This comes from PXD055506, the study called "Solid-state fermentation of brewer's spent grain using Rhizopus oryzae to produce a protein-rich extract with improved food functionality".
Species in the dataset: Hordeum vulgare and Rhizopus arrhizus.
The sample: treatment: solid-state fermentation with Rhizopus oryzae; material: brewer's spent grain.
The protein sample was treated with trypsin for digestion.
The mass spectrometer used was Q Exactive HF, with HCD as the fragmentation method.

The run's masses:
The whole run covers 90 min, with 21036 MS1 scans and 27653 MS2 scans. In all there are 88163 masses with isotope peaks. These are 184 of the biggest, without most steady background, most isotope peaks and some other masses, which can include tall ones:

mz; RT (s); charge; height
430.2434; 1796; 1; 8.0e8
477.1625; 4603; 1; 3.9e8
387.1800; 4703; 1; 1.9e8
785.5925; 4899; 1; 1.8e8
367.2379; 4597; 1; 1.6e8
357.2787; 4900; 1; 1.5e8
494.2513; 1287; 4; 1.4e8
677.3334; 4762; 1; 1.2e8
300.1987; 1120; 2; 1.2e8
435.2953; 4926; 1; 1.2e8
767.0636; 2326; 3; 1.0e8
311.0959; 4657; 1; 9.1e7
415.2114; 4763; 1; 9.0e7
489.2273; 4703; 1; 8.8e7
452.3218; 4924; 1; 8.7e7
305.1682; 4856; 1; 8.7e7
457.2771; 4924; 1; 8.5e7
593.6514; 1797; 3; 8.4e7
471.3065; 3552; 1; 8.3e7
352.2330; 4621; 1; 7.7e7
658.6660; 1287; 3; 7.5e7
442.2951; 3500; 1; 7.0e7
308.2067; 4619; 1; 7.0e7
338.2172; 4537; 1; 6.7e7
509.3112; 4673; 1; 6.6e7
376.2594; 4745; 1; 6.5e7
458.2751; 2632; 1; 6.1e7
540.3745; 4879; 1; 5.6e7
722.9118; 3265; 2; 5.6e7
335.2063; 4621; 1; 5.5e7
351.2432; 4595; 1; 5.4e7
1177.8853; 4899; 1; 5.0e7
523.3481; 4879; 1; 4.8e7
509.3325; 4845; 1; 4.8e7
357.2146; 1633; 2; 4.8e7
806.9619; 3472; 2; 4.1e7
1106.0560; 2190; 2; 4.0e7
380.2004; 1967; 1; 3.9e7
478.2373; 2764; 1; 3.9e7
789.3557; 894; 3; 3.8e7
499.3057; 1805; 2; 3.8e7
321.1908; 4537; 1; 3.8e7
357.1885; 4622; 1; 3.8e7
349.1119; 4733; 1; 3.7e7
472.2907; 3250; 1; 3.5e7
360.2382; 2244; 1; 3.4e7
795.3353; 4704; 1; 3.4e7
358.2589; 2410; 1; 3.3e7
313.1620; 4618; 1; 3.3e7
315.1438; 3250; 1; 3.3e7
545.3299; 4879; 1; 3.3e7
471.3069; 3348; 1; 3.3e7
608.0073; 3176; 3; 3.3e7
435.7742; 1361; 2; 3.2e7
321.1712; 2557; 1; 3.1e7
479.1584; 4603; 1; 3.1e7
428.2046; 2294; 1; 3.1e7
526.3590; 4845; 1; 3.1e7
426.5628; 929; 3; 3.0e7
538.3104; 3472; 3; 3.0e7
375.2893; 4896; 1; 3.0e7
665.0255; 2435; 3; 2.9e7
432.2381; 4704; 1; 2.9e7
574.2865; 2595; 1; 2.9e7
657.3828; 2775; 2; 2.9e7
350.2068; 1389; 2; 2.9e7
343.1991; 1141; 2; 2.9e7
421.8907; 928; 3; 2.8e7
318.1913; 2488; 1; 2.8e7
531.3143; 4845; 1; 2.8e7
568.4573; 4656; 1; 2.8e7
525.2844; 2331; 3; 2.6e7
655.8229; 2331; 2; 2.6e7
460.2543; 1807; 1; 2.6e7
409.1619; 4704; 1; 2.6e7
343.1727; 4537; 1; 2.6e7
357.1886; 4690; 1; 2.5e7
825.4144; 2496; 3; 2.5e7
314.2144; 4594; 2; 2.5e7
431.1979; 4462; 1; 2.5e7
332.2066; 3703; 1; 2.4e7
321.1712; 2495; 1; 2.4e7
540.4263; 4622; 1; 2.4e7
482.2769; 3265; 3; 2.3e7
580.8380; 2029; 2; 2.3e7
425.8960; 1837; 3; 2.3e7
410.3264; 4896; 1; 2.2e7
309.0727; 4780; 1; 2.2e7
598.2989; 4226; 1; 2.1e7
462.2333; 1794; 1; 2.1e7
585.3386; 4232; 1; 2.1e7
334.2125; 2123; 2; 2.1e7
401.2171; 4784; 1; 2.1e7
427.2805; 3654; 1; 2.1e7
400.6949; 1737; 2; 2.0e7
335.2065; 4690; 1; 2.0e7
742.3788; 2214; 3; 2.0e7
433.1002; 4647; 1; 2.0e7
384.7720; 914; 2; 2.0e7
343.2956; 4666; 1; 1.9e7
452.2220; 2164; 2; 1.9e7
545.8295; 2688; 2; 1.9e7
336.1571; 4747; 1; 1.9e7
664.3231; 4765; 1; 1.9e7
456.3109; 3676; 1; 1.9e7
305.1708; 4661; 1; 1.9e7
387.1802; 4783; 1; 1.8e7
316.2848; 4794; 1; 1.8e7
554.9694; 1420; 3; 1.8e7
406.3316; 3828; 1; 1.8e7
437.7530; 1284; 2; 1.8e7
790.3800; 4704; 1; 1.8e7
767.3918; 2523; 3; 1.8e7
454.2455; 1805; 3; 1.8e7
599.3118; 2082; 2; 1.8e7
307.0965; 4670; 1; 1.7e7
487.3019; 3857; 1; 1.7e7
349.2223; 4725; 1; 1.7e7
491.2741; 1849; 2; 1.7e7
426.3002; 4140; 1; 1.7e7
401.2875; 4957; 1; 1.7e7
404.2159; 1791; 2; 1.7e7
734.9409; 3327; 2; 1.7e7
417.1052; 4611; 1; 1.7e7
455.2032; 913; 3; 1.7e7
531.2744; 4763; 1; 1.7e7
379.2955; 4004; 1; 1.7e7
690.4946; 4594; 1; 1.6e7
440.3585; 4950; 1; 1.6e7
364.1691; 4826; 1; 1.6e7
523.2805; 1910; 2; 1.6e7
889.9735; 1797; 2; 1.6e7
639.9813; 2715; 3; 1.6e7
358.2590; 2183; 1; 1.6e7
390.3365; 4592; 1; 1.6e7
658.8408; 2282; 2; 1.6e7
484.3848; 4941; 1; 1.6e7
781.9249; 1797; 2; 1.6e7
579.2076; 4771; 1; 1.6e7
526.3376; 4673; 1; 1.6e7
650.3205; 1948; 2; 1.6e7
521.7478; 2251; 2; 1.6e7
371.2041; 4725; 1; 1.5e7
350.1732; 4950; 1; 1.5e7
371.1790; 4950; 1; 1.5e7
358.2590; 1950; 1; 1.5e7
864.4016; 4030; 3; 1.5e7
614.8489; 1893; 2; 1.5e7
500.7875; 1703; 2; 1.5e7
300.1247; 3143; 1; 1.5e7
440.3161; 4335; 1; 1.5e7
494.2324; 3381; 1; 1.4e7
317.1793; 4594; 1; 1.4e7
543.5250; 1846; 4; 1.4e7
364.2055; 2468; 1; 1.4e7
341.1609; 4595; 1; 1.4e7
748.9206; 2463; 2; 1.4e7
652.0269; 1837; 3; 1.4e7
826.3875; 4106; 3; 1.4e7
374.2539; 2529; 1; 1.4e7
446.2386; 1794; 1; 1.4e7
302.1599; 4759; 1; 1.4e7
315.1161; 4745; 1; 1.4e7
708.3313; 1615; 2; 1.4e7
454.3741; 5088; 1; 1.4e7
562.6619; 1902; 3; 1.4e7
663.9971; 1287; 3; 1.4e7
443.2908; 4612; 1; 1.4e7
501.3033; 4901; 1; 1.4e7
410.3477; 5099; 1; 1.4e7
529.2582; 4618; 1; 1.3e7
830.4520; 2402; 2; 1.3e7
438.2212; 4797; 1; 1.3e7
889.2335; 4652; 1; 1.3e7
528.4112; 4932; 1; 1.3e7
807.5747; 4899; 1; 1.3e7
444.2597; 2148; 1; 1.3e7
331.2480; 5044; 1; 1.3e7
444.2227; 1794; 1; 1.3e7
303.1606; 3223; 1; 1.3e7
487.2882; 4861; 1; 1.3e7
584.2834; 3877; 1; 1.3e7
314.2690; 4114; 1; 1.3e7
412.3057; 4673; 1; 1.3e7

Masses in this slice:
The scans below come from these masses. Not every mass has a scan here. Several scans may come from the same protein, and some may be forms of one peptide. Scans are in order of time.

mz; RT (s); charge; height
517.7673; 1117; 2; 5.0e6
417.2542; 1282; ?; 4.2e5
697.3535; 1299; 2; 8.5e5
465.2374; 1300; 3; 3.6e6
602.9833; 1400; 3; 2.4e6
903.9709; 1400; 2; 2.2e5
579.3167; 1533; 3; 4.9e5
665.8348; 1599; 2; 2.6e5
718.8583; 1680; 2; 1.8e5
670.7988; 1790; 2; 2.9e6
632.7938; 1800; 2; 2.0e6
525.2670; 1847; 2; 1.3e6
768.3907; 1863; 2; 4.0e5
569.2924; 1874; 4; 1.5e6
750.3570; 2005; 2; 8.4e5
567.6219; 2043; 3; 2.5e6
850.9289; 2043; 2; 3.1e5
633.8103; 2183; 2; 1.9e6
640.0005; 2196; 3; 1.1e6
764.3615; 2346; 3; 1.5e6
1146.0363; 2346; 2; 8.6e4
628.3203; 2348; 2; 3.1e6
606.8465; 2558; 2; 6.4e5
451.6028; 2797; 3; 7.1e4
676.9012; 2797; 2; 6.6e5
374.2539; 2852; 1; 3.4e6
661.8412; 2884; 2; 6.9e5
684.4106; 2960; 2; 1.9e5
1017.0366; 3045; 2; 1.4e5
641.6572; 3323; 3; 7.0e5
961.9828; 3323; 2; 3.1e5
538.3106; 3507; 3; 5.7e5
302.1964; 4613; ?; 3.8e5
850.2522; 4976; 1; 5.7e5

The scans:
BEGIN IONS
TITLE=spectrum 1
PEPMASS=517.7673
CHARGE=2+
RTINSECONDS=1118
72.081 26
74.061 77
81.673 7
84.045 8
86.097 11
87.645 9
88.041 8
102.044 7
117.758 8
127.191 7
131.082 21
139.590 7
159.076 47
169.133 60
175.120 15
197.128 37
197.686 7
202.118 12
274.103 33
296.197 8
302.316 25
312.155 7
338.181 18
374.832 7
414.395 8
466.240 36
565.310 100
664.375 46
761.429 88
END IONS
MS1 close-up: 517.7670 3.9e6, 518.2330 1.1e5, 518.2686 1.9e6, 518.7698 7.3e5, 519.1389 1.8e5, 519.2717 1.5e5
Assignments:
175.120,y(1)
338.181,y(2)
466.240,y(3)
565.310,y(4)
664.375,y(5)
761.429,y(6)
159.076,b(2)
274.103,b(3)
74.061,a(1)
131.082,a(2)
169.133,int(PV-CO)
197.128,int(PV)
296.197,int(PVV)
312.155,int(DPV)
72.081,imm. V
84.045,imm. Q-NH3
88.041,imm. D
Peptide call: TGDPVVQYR [near certain, 99%]
Source protein: Elongation factor 2 (G6F64_012982, A0A9P6WW72)

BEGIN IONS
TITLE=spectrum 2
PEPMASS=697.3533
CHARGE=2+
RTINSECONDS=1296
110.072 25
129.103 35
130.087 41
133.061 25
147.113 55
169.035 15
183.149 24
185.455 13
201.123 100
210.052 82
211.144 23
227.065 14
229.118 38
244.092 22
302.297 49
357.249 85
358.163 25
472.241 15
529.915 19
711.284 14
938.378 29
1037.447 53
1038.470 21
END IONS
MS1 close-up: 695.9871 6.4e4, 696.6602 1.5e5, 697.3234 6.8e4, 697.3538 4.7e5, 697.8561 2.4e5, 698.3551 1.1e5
Assignments:
147.113,y(1)
357.249,y(3)
229.118,b(2)
358.163,b(3)
938.378,b(8)
1037.447,b(9)
129.103,y(1)-H2O
130.087,y(1)-NH3
201.123,a(2)
183.149,int(PL-CO)
211.144,int(PL)
110.072,imm. H
Peptide call: DLEEDHAQVPLK [very likely, 90%]
Source protein: Elongation factor 2 (G6F64_012982, A0A9P6WW72)

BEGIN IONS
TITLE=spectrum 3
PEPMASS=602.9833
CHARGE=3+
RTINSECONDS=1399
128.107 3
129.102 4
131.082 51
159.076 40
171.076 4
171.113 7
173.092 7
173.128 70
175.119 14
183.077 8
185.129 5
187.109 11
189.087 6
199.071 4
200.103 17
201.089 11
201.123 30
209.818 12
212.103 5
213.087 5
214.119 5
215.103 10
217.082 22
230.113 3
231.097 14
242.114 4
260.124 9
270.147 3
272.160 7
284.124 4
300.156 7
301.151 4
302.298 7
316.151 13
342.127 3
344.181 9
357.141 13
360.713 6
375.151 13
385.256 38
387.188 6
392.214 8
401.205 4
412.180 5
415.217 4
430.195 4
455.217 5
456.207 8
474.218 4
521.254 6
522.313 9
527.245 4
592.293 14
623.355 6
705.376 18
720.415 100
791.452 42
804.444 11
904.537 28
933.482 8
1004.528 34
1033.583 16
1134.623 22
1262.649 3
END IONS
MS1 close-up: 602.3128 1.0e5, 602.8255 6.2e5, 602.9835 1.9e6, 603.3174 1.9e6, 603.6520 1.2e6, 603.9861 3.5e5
Assignments:
175.119,y(1)
385.256,y(3)
522.313,y(4)
720.415,y(6)
360.713,y(6)++
791.452,y(7)
904.537,y(8)
1033.583,y(9)
1134.623,y(10)
159.076,b(2)
260.124,b(3)
375.151,b(4)
474.218,b(5)
242.114,b(3)-H2O
357.141,b(4)-H2O
456.207,b(5)-H2O
527.245,b(6)-H2O
131.082,a(2)
171.113,int(VA)
173.092,int(AT)
185.129,int(LA)
187.109,int(DV-CO)
189.087,int(TD-CO)
199.071,int(TD-H2O)
200.103,int(AQ)
212.103,int(QT-H2O)
213.087,int(TE-H2O)
215.103,int(DV)
217.082,int(TD)
230.113,int(QT)
231.097,int(TE)
270.147,int(APT)
301.151,int(AQT)
316.151,int(TDV)
344.181,int(TEL)
387.188,int(ATDV)
415.217,int(TELA)
430.195,int(AQTE)
Peptide call: SATDVAQTELAPTHPIR [near certain, 99%]
Source protein: 14-3-3 domain-containing protein (G6F51_003187, A0A9P7CEM4)

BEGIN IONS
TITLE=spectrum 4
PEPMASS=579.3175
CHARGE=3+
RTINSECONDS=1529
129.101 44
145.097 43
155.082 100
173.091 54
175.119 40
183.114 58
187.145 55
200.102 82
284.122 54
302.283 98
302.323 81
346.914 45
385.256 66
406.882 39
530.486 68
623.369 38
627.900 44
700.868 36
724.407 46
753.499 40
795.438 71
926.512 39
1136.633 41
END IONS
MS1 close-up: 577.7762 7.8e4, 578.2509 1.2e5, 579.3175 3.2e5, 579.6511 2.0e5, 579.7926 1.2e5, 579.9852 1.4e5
Assignments:
175.119,y(1)
385.256,y(3)
623.369,y(5)
724.407,y(6)
795.438,y(7)
1136.633,y(10)
173.091,b(2)
155.082,b(2)-H2O
284.122,b(3)-H2O
145.097,a(2)
200.102,int(AQ)
Peptide call: ATEVAQVELATTHPIR [very likely, 90%]
Source protein: 14-3-3 domain-containing protein (G6F51_000164, A0A9P6YPQ1)

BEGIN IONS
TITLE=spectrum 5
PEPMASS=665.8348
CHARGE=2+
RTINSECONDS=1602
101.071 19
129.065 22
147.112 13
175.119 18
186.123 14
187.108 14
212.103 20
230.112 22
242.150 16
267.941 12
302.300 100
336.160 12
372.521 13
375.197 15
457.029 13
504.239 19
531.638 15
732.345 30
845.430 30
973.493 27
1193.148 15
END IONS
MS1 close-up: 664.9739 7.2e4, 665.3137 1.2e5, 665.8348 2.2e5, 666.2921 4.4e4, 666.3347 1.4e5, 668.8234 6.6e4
Assignments:
175.119,y(1)
375.197,y(3)
504.239,y(4)
732.345,y(6)
845.430,y(7)
973.493,y(8)
129.065,b(2)
230.112,b(3)
212.103,b(3)-H2O
101.071,a(2)
242.150,int(QL)
Peptide call: GATQQLLDEAER [near certain, 99%]
Source protein: CCT-beta (G6F64_005003, A0A9P6XBH6)

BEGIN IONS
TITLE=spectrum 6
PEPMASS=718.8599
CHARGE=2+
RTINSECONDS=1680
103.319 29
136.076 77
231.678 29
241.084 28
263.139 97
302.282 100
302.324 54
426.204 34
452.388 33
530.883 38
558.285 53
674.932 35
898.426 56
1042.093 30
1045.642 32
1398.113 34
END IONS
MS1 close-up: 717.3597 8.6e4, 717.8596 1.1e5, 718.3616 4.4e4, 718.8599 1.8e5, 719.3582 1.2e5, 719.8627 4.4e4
Assignments:
558.285,y(5)
898.426,y(8)
263.139,b(2)
426.204,b(3)
136.076,imm. Y
Peptide call: VYYIPQDPAQDK [very likely, 90%]
Source protein: Glycogen debranching enzyme (G6F64_006076, A0A9P6X9Z9)

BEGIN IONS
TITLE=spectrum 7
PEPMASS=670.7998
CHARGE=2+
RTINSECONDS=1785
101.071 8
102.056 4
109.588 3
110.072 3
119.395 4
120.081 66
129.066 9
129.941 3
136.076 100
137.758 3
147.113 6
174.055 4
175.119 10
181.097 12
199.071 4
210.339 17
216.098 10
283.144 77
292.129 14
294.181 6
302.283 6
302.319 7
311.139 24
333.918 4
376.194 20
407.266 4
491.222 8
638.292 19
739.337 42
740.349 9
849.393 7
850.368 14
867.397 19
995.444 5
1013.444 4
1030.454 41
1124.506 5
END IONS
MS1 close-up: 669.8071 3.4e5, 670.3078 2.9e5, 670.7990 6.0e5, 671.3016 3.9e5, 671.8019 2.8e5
Assignments:
175.119,y(1)
376.194,y(3)
491.222,y(4)
638.292,y(5)
739.337,y(6)
867.397,y(7)
1030.454,y(8)
311.139,b(2)
850.368,b(6)
849.393,y(7)-H2O
283.144,a(2)
292.129,int(YQ)
101.071,imm. Q
120.081,imm. F
136.076,imm. Y
Peptide call: FYYQTFDSNR [near certain, 99%]
Source protein: Nuclear transport factor 2 (G6F51_006601, A0A9P6YAM2)

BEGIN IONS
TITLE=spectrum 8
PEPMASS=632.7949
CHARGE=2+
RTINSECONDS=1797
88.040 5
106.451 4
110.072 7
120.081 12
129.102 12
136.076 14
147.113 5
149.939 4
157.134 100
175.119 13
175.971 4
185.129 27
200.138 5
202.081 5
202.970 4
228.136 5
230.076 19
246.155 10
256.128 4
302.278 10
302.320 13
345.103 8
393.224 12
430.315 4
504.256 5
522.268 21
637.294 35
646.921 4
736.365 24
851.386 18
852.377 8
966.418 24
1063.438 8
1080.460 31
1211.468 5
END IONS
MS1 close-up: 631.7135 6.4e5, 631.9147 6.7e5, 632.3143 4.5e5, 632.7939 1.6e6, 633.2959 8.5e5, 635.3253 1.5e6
Assignments:
175.119,y(1)
246.155,y(2)
393.224,y(3)
522.268,y(4)
637.294,y(5)
736.365,y(6)
851.386,y(7)
966.418,y(8)
1080.460,y(9)
185.129,b(2)
504.256,y(4)-H2O
1063.438,y(9)-NH3
157.134,a(2)
200.138,int(LN-CO)
202.081,int(ND-CO)
228.136,int(LN)
230.076,int(ND)
345.103,int(NDD)
88.040,imm. D
120.081,imm. F
Peptide call: ALNDDVDEFAR [near certain, 99%]
Source protein: Plasma membrane ATPase (G6F51_003039, A0A9P7CES8)

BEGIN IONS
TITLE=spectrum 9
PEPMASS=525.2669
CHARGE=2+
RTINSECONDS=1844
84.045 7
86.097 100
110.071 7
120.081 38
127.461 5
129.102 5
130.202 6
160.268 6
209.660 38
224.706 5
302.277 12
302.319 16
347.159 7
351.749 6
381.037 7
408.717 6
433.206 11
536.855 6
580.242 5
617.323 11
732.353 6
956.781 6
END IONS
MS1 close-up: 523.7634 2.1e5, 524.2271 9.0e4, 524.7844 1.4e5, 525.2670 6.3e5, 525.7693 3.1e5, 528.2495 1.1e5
Assignments:
732.353,y(7)
433.206,b(4)
617.323,b(6)
129.102,y(1)-H2O
86.097,imm. L/I
120.081,imm. F
Peptide call: LGFDALNGDK [very likely, 90%]
Source protein: Uncharacterized protein (LOC123424686, A0A8I6WGR6, Hordeum vulgare)

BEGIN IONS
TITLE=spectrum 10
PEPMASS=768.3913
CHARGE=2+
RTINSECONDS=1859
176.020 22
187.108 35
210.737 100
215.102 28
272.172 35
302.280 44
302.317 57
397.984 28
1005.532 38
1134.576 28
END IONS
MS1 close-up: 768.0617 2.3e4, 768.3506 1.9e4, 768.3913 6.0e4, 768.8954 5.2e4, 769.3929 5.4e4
Assignments:
272.172,y(2)
1005.532,y(9)
215.102,b(2)
187.108,a(2)
Peptide call: DVTSQTGYVIAEPR [toss-up, 60%]
Source protein: Glycogen debranching enzyme (G6F64_006076, A0A9P6X9Z9), if the peptide is right

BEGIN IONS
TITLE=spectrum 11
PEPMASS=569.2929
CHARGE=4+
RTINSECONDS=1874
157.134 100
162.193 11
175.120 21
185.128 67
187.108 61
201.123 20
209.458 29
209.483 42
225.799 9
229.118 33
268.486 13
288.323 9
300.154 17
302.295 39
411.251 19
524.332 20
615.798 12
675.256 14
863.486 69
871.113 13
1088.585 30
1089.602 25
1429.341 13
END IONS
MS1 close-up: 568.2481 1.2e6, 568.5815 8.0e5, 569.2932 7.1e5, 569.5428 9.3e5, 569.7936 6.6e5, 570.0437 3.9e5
Assignments:
175.120,y(1)
411.251,y(3)
524.332,y(4)
863.486,y(7)
1088.585,y(9)
185.128,b(2)
157.134,a(2)
201.123,int(LD-CO)
229.118,int(LD)
300.154,int(ALD)
Peptide call: LALDVFNEHM(ox)PQPNQIHVR [very likely, 90%]
Source protein: Malate synthase (G6F51_001761, A0A9P6YLF1)

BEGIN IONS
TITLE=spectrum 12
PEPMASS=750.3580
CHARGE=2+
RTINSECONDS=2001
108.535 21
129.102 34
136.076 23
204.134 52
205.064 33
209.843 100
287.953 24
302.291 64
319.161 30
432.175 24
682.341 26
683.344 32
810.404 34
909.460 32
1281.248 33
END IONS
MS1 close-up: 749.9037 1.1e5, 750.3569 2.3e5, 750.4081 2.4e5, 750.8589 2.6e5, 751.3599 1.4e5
Assignments:
204.134,y(2)
319.161,y(3)
682.341,y(6)
810.404,y(7)
909.460,y(8)
129.102,y(1)-H2O
136.076,imm. Y
Peptide call: SEM(ox)GGLVQSYLDGK [very likely, 90%]
Source protein: S-(hydroxymethyl)glutathione dehydrogenase (G6F51_008626, A0A9P6Y684)

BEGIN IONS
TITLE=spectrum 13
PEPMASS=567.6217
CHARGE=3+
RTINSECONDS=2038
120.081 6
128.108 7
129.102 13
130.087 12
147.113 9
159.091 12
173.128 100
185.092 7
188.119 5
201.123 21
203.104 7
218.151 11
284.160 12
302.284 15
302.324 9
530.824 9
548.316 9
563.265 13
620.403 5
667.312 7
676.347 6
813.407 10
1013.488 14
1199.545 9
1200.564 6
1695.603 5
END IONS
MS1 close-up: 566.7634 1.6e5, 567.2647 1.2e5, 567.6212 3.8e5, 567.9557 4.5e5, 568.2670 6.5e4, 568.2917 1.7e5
Assignments:
147.113,y(1)
218.151,y(2)
563.265,y(5)
676.347,y(6)
813.407,y(7)
1013.488,y(9)
1199.545,y(10)
201.123,b(2)
129.102,y(1)-H2O
130.087,y(1)-NH3
284.160,b(3)-H2O
173.128,a(2)
185.092,int(TT-H2O)
203.104,int(TT)
159.091,imm. W
Peptide call: SLTTVWAEHLSEEAK [near certain, 99%]
Source protein: 60S ribosomal protein L3 (G6F51_008035, A0A9P7C960)

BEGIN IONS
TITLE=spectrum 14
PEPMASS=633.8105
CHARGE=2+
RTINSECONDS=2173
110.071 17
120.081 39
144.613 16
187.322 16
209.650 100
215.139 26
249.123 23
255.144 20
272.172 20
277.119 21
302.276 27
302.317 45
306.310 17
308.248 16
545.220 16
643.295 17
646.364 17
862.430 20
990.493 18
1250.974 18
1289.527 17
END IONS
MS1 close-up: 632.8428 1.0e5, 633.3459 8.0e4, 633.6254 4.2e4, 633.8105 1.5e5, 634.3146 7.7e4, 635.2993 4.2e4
Assignments:
272.172,y(2)
646.364,y(5)
862.430,y(7)
990.493,y(9)
277.119,b(2)
255.144,y(2)-NH3
249.123,a(2)
120.081,imm. F
Peptide call: EFGATDFINPR [very likely, 90%]
Source protein: S-(hydroxymethyl)glutathione dehydrogenase (G6F51_008626, A0A9P6Y684)

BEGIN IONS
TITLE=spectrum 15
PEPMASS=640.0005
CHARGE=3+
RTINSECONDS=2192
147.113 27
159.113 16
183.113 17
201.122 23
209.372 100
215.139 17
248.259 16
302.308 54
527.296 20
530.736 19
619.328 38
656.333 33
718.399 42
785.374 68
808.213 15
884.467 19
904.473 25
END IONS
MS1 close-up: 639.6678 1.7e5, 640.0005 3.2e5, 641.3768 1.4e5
Assignments:
147.113,y(1)
619.328,y(5)
718.399,y(6)
527.296,b(4)
656.333,b(5)
785.374,b(6)
183.113,int(VT-H2O)
201.122,int(VT)
Peptide call: RLEQEEVESVVTEIEK as its M+1 isotope [very likely, 90%]
Source protein: Proteasome subunit alpha type (G6F51_001991, A0A9P6YL98)

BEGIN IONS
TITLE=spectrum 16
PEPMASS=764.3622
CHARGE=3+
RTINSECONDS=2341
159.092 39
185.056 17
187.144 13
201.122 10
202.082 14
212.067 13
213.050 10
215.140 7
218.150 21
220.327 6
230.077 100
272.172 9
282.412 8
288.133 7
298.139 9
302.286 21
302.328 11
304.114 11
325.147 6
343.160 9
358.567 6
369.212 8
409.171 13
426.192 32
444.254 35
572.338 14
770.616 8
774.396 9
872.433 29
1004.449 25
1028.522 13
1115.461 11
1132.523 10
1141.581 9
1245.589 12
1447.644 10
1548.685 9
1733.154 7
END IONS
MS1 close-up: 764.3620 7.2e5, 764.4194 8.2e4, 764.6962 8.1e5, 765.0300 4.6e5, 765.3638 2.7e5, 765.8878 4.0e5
Assignments:
218.150,y(2)
572.338,y(5)
774.396,y(7)
1004.449,y(9)
1132.523,y(10)
1245.589,y(11)
1447.644,y(13)
1548.685,y(14)
230.077,b(2)
343.160,b(3)
201.122,y(2)-NH3
212.067,b(2)-H2O
213.050,b(2)-NH3
325.147,b(3)-H2O
426.192,b(4)-H2O
202.082,a(2)
187.144,int(LT-CO)
215.140,int(LT)
288.133,int(WT)
298.139,int(PEA)
304.114,int(TSD)
159.092,imm. W
Peptide call: DNLTLWTSDLQDDSDKPEAK [near certain, 99%]
Source protein: 14-3-3 domain-containing protein (G6F51_003187, A0A9P7CEM4)

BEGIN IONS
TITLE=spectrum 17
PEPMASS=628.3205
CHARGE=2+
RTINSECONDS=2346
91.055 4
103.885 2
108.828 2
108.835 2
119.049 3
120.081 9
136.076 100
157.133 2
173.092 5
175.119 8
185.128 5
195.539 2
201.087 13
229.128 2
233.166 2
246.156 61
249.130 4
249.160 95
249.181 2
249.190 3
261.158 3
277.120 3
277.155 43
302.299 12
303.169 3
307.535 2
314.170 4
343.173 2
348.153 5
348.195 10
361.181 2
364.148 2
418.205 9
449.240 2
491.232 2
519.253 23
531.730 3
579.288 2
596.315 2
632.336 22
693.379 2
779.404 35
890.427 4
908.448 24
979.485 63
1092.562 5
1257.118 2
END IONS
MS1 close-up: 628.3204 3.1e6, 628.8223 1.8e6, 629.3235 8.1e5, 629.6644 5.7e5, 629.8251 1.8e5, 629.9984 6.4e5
Assignments:
175.119,y(1)
246.156,y(2)
361.181,y(3)
418.205,y(4)
519.253,y(5)
632.336,y(6)
779.404,y(7)
908.448,y(8)
979.485,y(9)
1092.562,y(10)
277.155,b(2)
348.195,b(3)
229.128,y(2)-NH3
343.173,y(3)-H2O
249.160,a(2)
157.133,int(LA-CO)
173.092,int(AE-CO)
185.128,int(LA)
201.087,int(AE)
233.166,int(FL-CO)
261.158,int(FL)
277.120,int(EF)
314.170,int(LAE)
348.153,int(AEF)
120.081,imm. F
136.076,imm. Y
Peptide call: YLAEFLTGDAR [near certain, 99%]
Source protein: 14-3-3 domain-containing protein (G6F51_003187, A0A9P7CEM4)

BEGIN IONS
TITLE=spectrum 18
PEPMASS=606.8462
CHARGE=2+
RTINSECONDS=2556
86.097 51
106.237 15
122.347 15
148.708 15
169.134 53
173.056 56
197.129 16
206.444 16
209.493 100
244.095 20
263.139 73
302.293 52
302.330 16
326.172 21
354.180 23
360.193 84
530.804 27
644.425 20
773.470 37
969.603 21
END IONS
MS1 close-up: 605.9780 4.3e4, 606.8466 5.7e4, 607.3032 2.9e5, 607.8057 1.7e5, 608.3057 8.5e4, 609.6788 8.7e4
Assignments:
644.425,y(6)
773.470,y(7)
969.603,y(9)
173.056,b(2)
244.095,b(3)
326.172,int(PVE)
86.097,imm. L/I
Peptide call: DGAPVEITGLLK [very likely, 90%]
Source protein: Glycogen debranching enzyme (G6F64_006076, A0A9P6X9Z9)

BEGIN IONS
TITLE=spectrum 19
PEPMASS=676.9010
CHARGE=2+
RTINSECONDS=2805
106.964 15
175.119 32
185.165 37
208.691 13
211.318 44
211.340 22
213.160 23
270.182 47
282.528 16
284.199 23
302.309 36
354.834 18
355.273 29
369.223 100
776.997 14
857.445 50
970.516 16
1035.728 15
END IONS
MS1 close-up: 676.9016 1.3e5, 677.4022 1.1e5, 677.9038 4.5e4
Assignments:
175.119,y(1)
369.223,y(3)
213.160,b(2)
270.182,b(3)
185.165,a(2)
284.199,int(GLL)
Peptide call: LVGLLPIYDPPR [very likely, 90%]
Source protein: Plasma membrane ATPase (G6F51_003039, A0A9P7CES8)

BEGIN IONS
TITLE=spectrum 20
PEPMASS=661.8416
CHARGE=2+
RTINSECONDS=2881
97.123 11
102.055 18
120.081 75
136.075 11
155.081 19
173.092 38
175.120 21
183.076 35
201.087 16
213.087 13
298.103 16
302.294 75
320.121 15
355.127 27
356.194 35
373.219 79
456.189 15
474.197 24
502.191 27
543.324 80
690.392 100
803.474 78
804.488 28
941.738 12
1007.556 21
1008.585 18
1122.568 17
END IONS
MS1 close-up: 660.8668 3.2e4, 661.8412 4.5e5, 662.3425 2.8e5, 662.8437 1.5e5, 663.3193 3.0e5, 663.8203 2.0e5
Assignments:
175.120,y(1)
373.219,y(3)
543.324,y(5)
690.392,y(6)
803.474,y(7)
1007.556,y(9)
201.087,b(2)
356.194,y(3)-NH3
183.076,b(2)-H2O
298.103,b(3)-H2O
355.127,b(4)-H2O
502.191,b(5)-H2O
102.055,a(1)
173.092,a(2)
320.121,int(DGF)
120.081,imm. F
Peptide call: EADGFLFGIPTR [near certain, 99%]
Source protein: Flavodoxin-like domain-containing protein (G6F51_000274, A0A9P7CHP9)

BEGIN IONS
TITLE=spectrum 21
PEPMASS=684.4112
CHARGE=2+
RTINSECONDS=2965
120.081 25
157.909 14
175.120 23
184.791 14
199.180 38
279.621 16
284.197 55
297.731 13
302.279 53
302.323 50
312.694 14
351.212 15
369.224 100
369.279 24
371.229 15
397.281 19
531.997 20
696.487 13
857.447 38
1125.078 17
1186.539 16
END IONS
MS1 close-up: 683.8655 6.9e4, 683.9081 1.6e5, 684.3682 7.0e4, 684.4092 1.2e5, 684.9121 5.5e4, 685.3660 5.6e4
Assignments:
175.120,y(1)
369.224,y(3)
857.447,y(7)
284.197,b(3)
397.281,b(4)
351.212,y(3)-H2O
199.180,a(2)
Peptide call: LIGLLPIYDPPR as its M+1 isotope [very likely, 85%]
Source protein: a variant or close relative of Plasma membrane ATPase (G6F51_003039, A0A9P7CES8)

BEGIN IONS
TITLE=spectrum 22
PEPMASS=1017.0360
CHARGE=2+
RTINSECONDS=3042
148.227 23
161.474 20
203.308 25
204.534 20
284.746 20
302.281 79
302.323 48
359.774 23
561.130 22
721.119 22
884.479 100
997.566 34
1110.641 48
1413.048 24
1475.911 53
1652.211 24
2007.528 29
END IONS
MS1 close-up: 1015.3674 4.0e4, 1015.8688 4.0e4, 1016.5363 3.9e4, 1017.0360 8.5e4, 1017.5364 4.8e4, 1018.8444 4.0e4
Assignments:
884.479,y(8)
997.566,y(9)
1110.641,y(10)
Peptide call: EISTDYNVLIPEEGLALR as its M+1 isotope [toss-up, 60%]
Source protein: thioredoxin-dependent peroxiredoxin (G6F64_002354, A0A9P6XH57), if the peptide is right

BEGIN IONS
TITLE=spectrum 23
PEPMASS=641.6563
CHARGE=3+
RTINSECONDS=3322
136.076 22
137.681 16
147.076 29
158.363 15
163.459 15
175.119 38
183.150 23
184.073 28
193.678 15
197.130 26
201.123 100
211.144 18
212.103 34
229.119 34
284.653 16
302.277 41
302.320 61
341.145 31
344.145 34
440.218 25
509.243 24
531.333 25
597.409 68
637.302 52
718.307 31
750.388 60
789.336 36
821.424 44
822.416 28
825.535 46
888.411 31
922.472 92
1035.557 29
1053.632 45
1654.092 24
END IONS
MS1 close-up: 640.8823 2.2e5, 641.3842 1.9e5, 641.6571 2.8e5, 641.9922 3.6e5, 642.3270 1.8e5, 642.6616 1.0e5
Assignments:
175.119,y(1)
509.243,y(4)
637.302,y(5)
750.388,y(6)
821.424,y(7)
922.472,y(8)
1035.557,y(9)
212.103,b(2)
341.145,b(3)
440.218,b(4)
718.307,b(6)
789.336,b(7)
888.411,b(8)
201.123,int(EV-CO)
229.119,int(EV)
136.076,imm. Y
Peptide call: PNEVYDAVLTAIQNGYR [near certain, 99%]
Source protein: NADP-dependent oxidoreductase domain-containing protein (G6F51_009854, A0A9P6Y3F1)

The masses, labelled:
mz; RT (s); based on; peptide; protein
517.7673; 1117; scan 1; TGDPVVQYR; Elongation factor 2 (A0A9P6WW72)
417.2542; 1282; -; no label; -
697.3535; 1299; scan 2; DLEEDHAQVPLK; Elongation factor 2 (A0A9P6WW72)
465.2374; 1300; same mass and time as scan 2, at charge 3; DLEEDHAQVPLK; Elongation factor 2 (A0A9P6WW72)
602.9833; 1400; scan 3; SATDVAQTELAPTHPIR; 14-3-3 domain-containing protein (A0A9P7CEM4)
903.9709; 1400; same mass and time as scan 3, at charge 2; SATDVAQTELAPTHPIR; 14-3-3 domain-containing protein (A0A9P7CEM4)
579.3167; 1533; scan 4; ATEVAQVELATTHPIR; 14-3-3 domain-containing protein (A0A9P6YPQ1)
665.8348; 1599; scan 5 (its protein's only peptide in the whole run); GATQQLLDEAER; CCT-beta (A0A9P6XBH6) (rests on one peptide)
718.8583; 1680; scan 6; VYYIPQDPAQDK; Glycogen debranching enzyme (A0A9P6X9Z9)
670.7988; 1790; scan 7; FYYQTFDSNR; Nuclear transport factor 2 (A0A9P6YAM2)
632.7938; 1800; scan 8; ALNDDVDEFAR; Plasma membrane ATPase (A0A9P7CES8)
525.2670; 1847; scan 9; LGFDALNGDK; Uncharacterized protein (A0A8I6WGR6)
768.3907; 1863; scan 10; DVTSQTGYVIAEPR (uncertain); Glycogen debranching enzyme (A0A9P6X9Z9), if the peptide is right
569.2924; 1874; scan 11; LALDVFNEHM(ox)PQPNQIHVR; Malate synthase (A0A9P6YLF1)
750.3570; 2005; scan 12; SEM(ox)GGLVQSYLDGK; S-(hydroxymethyl)glutathione dehydrogenase (A0A9P6Y684)
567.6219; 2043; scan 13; SLTTVWAEHLSEEAK; 60S ribosomal protein L3 (A0A9P7C960)
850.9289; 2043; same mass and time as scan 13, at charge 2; SLTTVWAEHLSEEAK; 60S ribosomal protein L3 (A0A9P7C960)
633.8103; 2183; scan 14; EFGATDFINPR; S-(hydroxymethyl)glutathione dehydrogenase (A0A9P6Y684)
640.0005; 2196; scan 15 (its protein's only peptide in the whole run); RLEQEEVESVVTEIEK as its M+1 isotope; Proteasome subunit alpha type (A0A9P6YL98) (rests on one peptide)
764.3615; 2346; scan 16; DNLTLWTSDLQDDSDKPEAK; 14-3-3 domain-containing protein (A0A9P7CEM4)
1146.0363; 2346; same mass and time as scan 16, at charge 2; DNLTLWTSDLQDDSDKPEAK; 14-3-3 domain-containing protein (A0A9P7CEM4)
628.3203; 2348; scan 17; YLAEFLTGDAR; 14-3-3 domain-containing protein (A0A9P7CEM4)
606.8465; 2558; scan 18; DGAPVEITGLLK; Glycogen debranching enzyme (A0A9P6X9Z9)
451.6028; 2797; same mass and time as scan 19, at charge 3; LVGLLPIYDPPR; Plasma membrane ATPase (A0A9P7CES8)
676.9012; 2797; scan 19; LVGLLPIYDPPR; Plasma membrane ATPase (A0A9P7CES8)
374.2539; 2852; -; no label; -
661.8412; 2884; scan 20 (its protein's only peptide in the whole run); EADGFLFGIPTR; Flavodoxin-like domain-containing protein (A0A9P7CHP9) (rests on one peptide)
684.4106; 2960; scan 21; LIGLLPIYDPPR as its M+1 isotope; a variant or close relative of Plasma membrane ATPase (A0A9P7CES8)
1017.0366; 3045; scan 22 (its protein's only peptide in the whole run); EISTDYNVLIPEEGLALR as its M+1 isotope (uncertain); thioredoxin-dependent peroxiredoxin (A0A9P6XH57), if the peptide is right (rests on one peptide)
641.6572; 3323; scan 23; PNEVYDAVLTAIQNGYR; NADP-dependent oxidoreductase domain-containing protein (A0A9P6Y3F1)
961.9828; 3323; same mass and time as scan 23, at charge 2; PNEVYDAVLTAIQNGYR; NADP-dependent oxidoreductase domain-containing protein (A0A9P6Y3F1)
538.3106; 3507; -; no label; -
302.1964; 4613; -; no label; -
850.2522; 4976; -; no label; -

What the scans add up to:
- Scans 1 and 2: 2 peptides of Elongation factor 2 (G6F64_012982, A0A9P6WW72). These scans cover residues 136-156 of its 390 residues.
- Scans 3, 16 and 17: 3 peptides of 14-3-3 domain-containing protein (G6F51_003187, A0A9P7CEM4). These scans cover residues 132-142, 155-171 and 227-246 of its 254 residues.
- Scans 6 and 18: 2 peptides of Glycogen debranching enzyme (G6F64_006076, A0A9P6X9Z9). These scans cover residues 1264-1275 and 1321-1332 of its 1513 residues. Scan 10 may belong here too.
- Scans 8, 19 and 21: 3 peptides of Plasma membrane ATPase (G6F51_003039, A0A9P7CES8) or of its close relatives.
- Scans 12 and 14: 2 peptides of S-(hydroxymethyl)glutathione dehydrogenase (G6F51_008626, A0A9P6Y684). These scans cover residues 236-246 and 329-342 of its 380 residues.